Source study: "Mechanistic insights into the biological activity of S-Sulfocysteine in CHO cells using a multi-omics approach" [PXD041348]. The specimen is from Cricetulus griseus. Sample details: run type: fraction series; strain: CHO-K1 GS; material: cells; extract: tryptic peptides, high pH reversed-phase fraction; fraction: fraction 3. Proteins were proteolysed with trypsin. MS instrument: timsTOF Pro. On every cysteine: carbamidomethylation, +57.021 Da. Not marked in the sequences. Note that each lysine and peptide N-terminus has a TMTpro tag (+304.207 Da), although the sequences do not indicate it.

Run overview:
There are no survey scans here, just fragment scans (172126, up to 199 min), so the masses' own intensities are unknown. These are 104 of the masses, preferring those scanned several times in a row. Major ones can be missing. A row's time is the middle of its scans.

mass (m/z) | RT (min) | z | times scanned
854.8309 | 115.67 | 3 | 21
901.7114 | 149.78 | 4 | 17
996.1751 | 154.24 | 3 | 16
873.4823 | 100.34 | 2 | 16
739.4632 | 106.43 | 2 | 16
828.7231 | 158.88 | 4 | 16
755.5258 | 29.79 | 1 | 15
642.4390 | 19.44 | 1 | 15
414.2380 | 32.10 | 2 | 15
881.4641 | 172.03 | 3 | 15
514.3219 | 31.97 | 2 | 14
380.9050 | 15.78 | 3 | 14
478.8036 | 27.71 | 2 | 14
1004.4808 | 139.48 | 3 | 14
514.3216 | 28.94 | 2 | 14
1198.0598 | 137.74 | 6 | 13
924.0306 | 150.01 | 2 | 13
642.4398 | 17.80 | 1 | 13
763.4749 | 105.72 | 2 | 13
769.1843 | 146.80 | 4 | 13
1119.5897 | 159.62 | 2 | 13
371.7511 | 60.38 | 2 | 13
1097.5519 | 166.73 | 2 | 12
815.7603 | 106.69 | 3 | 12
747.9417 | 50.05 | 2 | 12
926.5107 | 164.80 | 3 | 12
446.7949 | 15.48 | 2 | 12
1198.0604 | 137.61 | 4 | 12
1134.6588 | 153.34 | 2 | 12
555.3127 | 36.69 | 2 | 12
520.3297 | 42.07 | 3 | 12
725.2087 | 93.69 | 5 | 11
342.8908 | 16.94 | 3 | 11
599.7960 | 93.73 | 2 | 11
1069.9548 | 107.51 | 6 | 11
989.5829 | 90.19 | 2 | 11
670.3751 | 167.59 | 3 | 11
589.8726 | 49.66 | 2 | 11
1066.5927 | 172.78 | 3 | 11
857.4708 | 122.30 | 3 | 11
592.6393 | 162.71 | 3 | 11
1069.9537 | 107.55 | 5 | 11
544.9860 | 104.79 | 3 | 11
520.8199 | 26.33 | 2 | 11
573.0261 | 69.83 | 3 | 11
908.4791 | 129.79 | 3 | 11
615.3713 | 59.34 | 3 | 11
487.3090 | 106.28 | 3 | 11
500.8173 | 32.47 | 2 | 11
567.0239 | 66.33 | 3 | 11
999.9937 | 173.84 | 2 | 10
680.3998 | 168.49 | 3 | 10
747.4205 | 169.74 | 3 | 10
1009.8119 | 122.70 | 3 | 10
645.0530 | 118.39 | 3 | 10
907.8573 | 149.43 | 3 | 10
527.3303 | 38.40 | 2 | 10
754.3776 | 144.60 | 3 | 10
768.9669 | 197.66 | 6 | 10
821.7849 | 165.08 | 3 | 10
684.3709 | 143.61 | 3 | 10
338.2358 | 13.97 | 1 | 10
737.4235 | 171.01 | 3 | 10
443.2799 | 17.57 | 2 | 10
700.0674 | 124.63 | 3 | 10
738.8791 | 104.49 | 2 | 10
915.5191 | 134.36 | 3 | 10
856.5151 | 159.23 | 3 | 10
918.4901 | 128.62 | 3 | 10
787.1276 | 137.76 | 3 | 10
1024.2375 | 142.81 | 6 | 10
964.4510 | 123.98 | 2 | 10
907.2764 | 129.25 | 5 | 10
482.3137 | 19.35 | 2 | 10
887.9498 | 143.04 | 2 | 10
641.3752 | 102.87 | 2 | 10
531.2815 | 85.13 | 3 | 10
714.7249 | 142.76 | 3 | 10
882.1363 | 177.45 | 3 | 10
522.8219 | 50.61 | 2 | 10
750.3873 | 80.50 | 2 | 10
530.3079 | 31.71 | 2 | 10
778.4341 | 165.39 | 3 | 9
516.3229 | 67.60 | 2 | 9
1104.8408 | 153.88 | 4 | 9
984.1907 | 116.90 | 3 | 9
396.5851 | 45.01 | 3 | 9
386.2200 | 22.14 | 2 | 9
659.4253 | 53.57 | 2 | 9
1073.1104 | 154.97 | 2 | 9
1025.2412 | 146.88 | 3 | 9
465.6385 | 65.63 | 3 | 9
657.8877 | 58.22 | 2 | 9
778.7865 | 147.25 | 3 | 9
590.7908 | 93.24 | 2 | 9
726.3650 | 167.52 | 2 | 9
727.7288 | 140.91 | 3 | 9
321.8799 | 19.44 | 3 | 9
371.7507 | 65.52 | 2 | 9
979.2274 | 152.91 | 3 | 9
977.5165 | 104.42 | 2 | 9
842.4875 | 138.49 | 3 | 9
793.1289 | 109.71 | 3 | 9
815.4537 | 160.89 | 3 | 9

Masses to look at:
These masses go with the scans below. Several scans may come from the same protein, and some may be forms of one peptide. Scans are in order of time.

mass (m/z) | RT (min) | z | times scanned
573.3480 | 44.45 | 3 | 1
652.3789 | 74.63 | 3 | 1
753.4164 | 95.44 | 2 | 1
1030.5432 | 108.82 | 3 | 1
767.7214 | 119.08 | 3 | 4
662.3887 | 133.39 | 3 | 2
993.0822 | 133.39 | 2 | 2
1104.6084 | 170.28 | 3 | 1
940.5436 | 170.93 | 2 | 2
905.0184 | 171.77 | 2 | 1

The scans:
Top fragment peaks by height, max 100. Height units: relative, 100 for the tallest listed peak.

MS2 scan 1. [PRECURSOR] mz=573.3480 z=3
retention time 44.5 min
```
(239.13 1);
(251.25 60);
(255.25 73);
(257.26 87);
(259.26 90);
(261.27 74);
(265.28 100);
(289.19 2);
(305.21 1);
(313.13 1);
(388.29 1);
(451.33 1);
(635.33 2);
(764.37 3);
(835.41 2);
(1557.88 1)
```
Candidate peptides:
1. SNEEAKK, 90%
From: Glucose-6-phosphate isomerase (GPI, P50309)
Peak identities: cleaved tag (305.21); y1 (451.33); b3 (635.33); b4 (764.37); b5 (835.41)

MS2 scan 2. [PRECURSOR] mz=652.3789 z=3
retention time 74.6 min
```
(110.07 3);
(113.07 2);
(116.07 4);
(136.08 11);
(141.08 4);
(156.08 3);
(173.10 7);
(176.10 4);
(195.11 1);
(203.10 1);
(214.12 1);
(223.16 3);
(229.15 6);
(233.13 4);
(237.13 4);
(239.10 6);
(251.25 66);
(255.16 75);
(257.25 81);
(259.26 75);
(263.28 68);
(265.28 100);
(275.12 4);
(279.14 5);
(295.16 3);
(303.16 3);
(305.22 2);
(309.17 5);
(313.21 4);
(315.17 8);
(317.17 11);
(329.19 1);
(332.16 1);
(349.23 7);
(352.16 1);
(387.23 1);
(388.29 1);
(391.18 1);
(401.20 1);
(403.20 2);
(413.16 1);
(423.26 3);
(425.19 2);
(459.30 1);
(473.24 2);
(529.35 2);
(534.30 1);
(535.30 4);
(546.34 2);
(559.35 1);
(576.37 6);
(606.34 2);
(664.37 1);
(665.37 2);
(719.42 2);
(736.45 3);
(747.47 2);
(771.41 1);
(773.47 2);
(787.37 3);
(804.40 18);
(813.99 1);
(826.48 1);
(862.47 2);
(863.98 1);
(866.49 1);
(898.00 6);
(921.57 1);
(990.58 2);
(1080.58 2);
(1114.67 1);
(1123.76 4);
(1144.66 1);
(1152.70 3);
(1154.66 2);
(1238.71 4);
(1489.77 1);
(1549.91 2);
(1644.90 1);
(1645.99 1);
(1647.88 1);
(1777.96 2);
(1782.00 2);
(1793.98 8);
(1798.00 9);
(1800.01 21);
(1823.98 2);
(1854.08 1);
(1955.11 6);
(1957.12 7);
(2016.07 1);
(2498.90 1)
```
Candidate peptides:
1. TEALKPYASGGPR, 50%
From: Glucose-6-phosphate isomerase (GPI, P50309), if the peptide is right
Peak identities: immonium Y (136.08); y5++ (237.13); y3 (329.19); y5 (473.24); b2 (535.30); b5++ (576.37); b3 (606.34); b4 (719.42); y8-NH3 (787.37); y8 (804.40); precursor (1955.11)

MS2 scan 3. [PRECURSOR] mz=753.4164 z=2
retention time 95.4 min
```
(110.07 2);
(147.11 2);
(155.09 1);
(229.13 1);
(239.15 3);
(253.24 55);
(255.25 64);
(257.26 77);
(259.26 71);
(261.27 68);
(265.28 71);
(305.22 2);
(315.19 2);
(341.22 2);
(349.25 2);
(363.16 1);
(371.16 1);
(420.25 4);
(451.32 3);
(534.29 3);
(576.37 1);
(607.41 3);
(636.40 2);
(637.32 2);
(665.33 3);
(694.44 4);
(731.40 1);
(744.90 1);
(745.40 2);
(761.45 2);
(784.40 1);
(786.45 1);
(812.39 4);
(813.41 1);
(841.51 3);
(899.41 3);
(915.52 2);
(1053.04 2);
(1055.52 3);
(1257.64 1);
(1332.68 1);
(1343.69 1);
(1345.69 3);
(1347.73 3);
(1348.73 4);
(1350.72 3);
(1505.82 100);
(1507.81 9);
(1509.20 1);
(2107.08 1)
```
Candidate peptides:
1. DNMFSGVK, 90%
From: Glucose-6-phosphate isomerase (GPI, P50309)
Peak identities: b1 (420.25); y1 (451.32); b2 (534.29); y3 (607.41); a3 (637.32); b3 (665.33); y4 (694.44); precursor-NH3++ (744.90); a4 (784.40); b4 (812.39); y5 (841.51); b5 (899.41); b7 (1055.52); precursor (1505.82)

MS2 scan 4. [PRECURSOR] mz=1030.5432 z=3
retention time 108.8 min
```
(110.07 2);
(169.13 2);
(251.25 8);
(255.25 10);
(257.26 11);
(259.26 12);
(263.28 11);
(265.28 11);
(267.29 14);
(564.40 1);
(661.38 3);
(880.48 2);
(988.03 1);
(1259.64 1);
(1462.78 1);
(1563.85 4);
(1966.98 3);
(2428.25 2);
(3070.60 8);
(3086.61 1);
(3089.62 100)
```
Candidate peptides:
1. NIEPELDGSAPVTSHDSSTNGLIK, 90%
From: Glucose-6-phosphate isomerase (GPI, P50309)
Peak identities: immonium H (110.07); y2 (564.40); b3 (661.38); y14++ (880.48); y17++ (988.03); b9 (1259.64); y11 (1462.78); y12 (1563.85); b16 (1966.98); precursor (3089.62)

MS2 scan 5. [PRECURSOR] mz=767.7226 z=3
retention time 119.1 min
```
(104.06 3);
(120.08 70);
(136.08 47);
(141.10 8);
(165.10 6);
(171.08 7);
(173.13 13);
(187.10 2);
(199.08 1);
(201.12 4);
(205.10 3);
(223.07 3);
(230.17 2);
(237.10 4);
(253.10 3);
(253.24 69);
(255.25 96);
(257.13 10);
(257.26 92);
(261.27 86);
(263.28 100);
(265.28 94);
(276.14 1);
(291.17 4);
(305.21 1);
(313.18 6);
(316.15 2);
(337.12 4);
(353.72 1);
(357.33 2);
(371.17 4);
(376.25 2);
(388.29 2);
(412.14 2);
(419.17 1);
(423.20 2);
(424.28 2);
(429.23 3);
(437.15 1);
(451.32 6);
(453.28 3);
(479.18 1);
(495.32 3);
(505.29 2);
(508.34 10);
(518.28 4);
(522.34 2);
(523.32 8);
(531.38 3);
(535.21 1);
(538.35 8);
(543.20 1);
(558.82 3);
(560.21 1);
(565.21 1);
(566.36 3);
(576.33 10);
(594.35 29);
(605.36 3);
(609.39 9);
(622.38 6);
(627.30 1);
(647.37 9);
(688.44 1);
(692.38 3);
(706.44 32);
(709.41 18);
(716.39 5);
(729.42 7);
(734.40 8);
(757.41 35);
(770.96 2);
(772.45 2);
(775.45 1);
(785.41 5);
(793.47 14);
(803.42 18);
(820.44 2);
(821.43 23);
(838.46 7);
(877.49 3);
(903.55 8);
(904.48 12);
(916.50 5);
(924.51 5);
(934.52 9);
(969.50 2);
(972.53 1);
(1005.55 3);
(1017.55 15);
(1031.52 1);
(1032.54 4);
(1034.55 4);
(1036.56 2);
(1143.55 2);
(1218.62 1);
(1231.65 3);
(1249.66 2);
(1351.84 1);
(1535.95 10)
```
Candidate peptides:
1. FAAYFQQGDMESNGK, 99%
From: Glucose-6-phosphate isomerase (GPI, P50309)
Peak identities: immonium F (120.08); immonium Y (136.08); cleaved tag (305.21); a1 (424.28); y1 (451.32); a2 (495.32); y2 (508.34); b2 (523.32); a3 (566.36); b3 (594.35); y3-NH3 (605.36); y3 (622.38); y4 (709.41); a4 (729.42); b4 (757.41); y5-H2O (820.44); y5-NH3 (821.43); y5 (838.46); b5 (904.48); y6 (969.50); b6 (1032.54)

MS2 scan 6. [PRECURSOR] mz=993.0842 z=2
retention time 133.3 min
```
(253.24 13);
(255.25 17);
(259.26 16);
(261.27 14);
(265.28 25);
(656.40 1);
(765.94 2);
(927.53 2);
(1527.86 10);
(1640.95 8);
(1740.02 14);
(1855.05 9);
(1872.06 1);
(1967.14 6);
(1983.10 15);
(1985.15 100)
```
Candidate peptides:
1. GYSGKPITDIVNI, 90%
From: Glucose-6-phosphate isomerase (GPI, P50309)
Peak identities: b7++ (656.40); b12++ (927.53); b9 (1527.86); b10 (1640.95); b11 (1740.02); precursor (1985.15)

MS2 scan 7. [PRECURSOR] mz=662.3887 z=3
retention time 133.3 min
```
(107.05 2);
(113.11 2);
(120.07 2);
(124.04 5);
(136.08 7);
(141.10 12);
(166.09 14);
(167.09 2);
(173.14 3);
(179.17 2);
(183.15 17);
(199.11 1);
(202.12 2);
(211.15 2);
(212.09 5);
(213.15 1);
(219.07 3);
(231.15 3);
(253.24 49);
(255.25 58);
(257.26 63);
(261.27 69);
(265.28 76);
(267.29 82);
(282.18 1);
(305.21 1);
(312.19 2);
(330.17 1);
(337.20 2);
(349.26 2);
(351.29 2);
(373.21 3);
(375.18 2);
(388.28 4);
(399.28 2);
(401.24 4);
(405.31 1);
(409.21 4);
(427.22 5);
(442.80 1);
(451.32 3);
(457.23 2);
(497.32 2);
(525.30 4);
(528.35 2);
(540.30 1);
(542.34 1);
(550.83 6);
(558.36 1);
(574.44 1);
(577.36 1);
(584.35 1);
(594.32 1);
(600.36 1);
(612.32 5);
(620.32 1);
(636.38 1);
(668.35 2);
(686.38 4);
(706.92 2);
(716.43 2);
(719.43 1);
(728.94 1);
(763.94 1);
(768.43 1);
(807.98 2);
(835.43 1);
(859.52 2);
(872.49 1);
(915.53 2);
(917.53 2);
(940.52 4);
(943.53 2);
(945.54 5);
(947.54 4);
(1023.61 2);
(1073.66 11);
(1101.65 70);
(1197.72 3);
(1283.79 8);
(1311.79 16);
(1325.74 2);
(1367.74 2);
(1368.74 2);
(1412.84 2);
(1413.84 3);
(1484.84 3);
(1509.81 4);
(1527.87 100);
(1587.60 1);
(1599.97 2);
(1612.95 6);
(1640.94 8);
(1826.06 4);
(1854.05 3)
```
Candidate peptides:
1. GYSGKPITDIVNI, 98%
From: Glucose-6-phosphate isomerase (GPI, P50309)
Peak identities: immonium Y (136.08); cleaved tag (305.21); ITD internal (330.17); PITD internal (427.22); b2 (525.30); PITDI internal (540.30); SGK internal (577.36); b3-H2O (594.32); b3 (612.32); b8++ (706.92); a5 (1073.66); b5 (1101.65); a7 (1283.79); b7 (1311.79); b8 (1412.84); b8 isotope (1413.84); b9 (1527.87); a10 (1612.95); b10 (1640.94); a12 (1826.06); b12 (1854.05)

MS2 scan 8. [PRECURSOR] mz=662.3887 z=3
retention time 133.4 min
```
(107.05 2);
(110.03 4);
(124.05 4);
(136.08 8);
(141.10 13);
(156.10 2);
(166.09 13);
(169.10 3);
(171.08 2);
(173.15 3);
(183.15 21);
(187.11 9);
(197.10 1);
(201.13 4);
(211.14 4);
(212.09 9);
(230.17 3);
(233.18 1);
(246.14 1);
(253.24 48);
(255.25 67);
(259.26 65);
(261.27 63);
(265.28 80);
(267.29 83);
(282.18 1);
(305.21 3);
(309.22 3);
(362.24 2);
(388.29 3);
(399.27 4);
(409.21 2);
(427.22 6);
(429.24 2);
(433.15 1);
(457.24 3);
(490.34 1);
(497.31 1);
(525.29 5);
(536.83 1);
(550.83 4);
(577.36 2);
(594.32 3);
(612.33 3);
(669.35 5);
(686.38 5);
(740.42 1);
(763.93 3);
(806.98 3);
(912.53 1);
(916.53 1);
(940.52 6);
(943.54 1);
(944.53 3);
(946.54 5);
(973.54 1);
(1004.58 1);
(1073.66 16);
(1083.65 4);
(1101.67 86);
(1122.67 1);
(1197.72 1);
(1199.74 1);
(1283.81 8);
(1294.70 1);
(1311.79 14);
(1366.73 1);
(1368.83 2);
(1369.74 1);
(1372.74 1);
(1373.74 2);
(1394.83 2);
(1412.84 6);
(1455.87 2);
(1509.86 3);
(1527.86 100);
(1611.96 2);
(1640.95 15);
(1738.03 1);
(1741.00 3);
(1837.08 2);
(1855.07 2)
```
The same precursor as scan 7 and at about the same time. Recurring here: that scan's b2, b3, b7, b8, b9 and b10.
Candidate peptides:
1. GYSGKPITDIVNI, 99%
From: Glucose-6-phosphate isomerase (GPI, P50309)
Peak identities: immonium Y (136.08); y2 (246.14); cleaved tag (305.21); b1 (362.24); PITD internal (427.22); TDIV internal (429.24); a2 (497.31); b2 (525.29); SGK internal (577.36); b3-H2O (594.32); b3 (612.33); b4 (669.35); YSGK internal (740.42); b5-H2O (1083.65); b7 (1311.79); b8-H2O (1394.83); b8 (1412.84); b9-H2O (1509.86); b9 (1527.86); b10 (1640.95)

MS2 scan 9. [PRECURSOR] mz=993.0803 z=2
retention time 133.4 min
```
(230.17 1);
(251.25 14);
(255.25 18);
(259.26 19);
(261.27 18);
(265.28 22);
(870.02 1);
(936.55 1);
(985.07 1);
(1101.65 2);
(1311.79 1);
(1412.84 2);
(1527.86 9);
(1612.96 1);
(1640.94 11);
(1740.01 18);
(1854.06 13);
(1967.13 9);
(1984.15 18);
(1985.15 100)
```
Same neutral mass as scan 7, at another charge and at about the same time. Recurring here: scan 7's b5, b7, b8, b9, b10 and b12.
Candidate peptides:
1. GYSGKPITDIVNI, 99%
From: Glucose-6-phosphate isomerase (GPI, P50309)
Peak identities: b5 (1101.65); b7 (1311.79); b8 (1412.84); b9 (1527.86); a10 (1612.96); b10 (1640.94); b11 (1740.01); b12 (1854.06); precursor (1985.15)

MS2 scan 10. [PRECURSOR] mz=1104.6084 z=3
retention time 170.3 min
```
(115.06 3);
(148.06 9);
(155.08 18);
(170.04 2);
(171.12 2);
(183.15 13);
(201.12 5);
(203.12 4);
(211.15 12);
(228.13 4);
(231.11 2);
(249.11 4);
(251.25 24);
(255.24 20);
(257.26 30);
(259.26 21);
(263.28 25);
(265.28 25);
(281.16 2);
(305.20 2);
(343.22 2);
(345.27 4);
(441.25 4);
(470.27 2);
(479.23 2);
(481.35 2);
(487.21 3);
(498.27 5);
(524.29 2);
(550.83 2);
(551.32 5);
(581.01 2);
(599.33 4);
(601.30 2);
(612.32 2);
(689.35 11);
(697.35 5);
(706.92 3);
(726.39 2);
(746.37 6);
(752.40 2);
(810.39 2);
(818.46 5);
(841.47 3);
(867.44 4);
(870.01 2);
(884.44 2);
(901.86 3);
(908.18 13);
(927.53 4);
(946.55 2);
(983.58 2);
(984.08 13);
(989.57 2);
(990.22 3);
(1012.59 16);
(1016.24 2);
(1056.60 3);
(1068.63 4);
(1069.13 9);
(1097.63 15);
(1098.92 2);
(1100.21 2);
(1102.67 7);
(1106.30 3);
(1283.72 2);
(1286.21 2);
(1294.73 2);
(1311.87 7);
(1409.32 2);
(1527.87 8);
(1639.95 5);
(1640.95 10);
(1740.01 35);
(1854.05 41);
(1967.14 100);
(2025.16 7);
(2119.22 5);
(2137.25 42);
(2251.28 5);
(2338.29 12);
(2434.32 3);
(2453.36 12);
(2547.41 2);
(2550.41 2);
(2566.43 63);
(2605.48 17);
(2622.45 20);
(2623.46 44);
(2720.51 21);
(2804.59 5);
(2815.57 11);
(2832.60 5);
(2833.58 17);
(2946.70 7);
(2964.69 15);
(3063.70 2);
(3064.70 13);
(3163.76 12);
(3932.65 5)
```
Against scan 6, this peptide measures about 1326.65 Da heavier. Recurring here: that scan's b9, b10, b11 and b12++.
Candidate peptides:
1. GYSGKPITDIVNIGIGGSDLGPLMVTE, 99%
From: Glucose-6-phosphate isomerase (GPI, P50309)
Peak identities: y1 (148.06); GP internal (155.08); PI-CO internal (183.15); PI internal (211.15); NI internal (228.13); y2 (249.11); b5++ (551.32); b3 (612.32); y6 (689.35); b8++ (706.92); y7 (746.37); b12++ (927.53); b13++ (984.08); b14++ (1012.59); b15++ (1069.13); b16++ (1097.63); precursor-NH3+++ (1098.92); b20++ (1283.72); b9 (1527.87); b10 (1640.95); b11 (1740.01); b12 (1854.05); b13 (1967.14); b15-H2O (2119.22); b15 (2137.25); b17 (2251.28); b18 (2338.29); b19 (2453.36); b20 (2566.43); b21-H2O (2605.48); b21 (2623.46); b22 (2720.51); b23-H2O (2815.57); b23 (2833.58); b24 (2964.69); b25 (3063.70)

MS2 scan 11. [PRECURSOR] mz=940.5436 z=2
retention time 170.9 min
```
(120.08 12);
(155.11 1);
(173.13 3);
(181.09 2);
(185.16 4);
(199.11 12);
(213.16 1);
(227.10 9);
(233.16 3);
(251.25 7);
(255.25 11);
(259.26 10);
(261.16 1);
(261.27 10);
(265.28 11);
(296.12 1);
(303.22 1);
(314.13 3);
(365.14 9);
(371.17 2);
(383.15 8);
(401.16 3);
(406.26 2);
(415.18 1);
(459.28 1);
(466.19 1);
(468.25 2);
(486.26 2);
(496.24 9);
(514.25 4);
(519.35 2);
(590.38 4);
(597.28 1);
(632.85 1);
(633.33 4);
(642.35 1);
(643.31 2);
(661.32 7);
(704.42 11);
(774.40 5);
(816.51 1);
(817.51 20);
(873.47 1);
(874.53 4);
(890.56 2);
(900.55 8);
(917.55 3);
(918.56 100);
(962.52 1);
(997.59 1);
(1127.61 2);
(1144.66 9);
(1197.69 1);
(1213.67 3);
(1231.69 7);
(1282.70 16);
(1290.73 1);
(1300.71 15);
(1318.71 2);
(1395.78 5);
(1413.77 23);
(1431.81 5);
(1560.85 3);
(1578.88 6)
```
Candidate peptides:
1. TLANLTPESSLFIVA, 99%
From: Glucose-6-phosphate isomerase (GPI, P50309)
Peak identities: immonium F (120.08); IV-CO internal (185.16); TP internal (199.11); IV internal (213.16); PE internal (227.10); LF-CO internal (233.16); LF internal (261.16); PES-H2O internal (296.12); PES internal (314.13); b1 (406.26); PESSL internal (514.25); b2 (519.35); b3 (590.38); PESSLF internal (661.32); b4 (704.42); b5 (817.51); a6 (890.56); b6-H2O (900.55); b6 (918.56); y9 (962.52); b7-H2O (997.59); b8-NH3 (1127.61); b8 (1144.66); b9-H2O (1213.67); b9 (1231.69); b10-H2O (1300.71); b10 (1318.71); b11-H2O (1413.77); b11 (1431.81); b12-H2O (1560.85); b12 (1578.88)

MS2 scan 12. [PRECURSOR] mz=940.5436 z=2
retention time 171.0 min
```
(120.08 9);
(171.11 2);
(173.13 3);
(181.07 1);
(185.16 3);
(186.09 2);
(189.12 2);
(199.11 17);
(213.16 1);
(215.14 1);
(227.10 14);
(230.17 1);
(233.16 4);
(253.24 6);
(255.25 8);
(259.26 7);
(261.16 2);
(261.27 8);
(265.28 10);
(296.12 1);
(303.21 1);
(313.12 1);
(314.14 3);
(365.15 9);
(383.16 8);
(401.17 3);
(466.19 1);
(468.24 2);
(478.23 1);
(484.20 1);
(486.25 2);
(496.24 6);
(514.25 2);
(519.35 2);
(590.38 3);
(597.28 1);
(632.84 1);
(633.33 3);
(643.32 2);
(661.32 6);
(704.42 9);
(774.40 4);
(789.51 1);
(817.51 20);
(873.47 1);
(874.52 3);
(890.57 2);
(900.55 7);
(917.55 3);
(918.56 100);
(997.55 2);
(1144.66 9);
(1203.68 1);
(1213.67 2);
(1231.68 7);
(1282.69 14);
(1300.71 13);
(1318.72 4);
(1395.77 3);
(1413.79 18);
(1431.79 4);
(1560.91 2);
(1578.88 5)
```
The same precursor as scan 11 and at about the same time. Shared peaks include that scan's b4, b5, b6, b8, b9, b10, b11 and b12.
Candidate peptides:
1. TLANLTPESSLFIVA, 99%
From: Glucose-6-phosphate isomerase (GPI, P50309)
Peak identities: immonium F (120.08); AN internal (186.09); TP internal (199.11); IV internal (213.16); LT internal (215.14); PE internal (227.10); LF-CO internal (233.16); LF internal (261.16); PES-H2O internal (296.12); PES internal (314.14); PESS internal (401.17); PESSL internal (514.25); b2 (519.35); b3 (590.38); PESSLF internal (661.32); b4 (704.42); a5 (789.51); b5 (817.51); a6 (890.57); b6-H2O (900.55); b6 (918.56); b8 (1144.66); b9-H2O (1213.67); b9 (1231.68); b10-H2O (1300.71); b10 (1318.72); b11-H2O (1413.79); b11 (1431.79); b12 (1578.88)

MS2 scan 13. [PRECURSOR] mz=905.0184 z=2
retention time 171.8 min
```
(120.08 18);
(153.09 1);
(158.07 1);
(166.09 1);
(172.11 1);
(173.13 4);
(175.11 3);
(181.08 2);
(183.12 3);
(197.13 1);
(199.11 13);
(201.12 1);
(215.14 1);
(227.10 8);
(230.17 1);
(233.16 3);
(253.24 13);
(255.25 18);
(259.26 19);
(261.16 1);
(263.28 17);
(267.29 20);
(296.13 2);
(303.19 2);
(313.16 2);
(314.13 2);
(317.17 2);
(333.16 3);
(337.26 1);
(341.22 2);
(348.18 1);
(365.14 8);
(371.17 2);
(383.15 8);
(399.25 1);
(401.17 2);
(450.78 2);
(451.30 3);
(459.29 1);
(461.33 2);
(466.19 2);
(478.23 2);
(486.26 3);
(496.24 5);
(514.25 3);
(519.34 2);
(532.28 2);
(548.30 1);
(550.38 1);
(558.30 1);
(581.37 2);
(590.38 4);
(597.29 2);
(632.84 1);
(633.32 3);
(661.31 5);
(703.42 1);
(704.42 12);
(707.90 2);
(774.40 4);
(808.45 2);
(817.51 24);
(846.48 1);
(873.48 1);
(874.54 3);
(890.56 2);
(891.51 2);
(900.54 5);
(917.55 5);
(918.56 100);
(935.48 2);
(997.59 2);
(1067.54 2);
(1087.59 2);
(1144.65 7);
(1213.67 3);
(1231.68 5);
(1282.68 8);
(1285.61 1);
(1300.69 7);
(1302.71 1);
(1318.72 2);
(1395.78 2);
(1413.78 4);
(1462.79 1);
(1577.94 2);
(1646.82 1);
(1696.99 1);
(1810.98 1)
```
Compared with scan 11, the neutral mass is about 71.05 Da lighter. Shared peaks include scan 11's b2, b3, b4, b5, b6, b8, b9 and b10.
Candidate peptides:
1. TLANLTPESSLFIV, 99%
From: Glucose-6-phosphate isomerase (GPI, P50309)
Peak identities: immonium F (120.08); SL-CO internal (173.13); LT-H2O internal (197.13); TP internal (199.11); SL internal (201.12); LT internal (215.14); PE internal (227.10); LF-CO internal (233.16); LF internal (261.16); PES internal (314.13); PESS internal (401.17); PESSL internal (514.25); b2 (519.34); b3 (590.38); PESSLF internal (661.31); b4 (704.42); b5 (817.51); y8-H2O (873.48); a6 (890.56); b6-H2O (900.54); b6 (918.56); b7-H2O (997.59); y10-H2O (1087.59); b8 (1144.65); b9-H2O (1213.67); b9 (1231.68); b10-H2O (1300.69); b10 (1318.72); b11-H2O (1413.78)

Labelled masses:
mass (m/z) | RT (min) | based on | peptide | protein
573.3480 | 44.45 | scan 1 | SNEEAKK | GPI
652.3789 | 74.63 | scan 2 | TEALKPYASGGPR (uncertain) | GPI, if the peptide is right
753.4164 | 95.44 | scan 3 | DNMFSGVK | GPI
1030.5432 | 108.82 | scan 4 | NIEPELDGSAPVTSHDSSTNGLIK | GPI
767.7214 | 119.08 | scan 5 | FAAYFQQGDMESNGK | GPI
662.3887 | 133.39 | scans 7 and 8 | GYSGKPITDIVNI | GPI
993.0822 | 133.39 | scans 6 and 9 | GYSGKPITDIVNI | GPI
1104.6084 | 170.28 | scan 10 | GYSGKPITDIVNIGIGGSDLGPLMVTE | GPI
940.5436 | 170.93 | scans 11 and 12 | TLANLTPESSLFIVA | GPI
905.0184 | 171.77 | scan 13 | TLANLTPESSLFIV | GPI

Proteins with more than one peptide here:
- Scans 1, 3, 4, 5, 6, 7, 8, 9, 10, 11, 12 and 13: 8 peptides of Glucose-6-phosphate isomerase (GPI, P50309). These scans cover residues 82-89, 143-169, 195-209, 348-362, 441-447 and 524-547 of its 558 residues. Scan 2 may belong here too.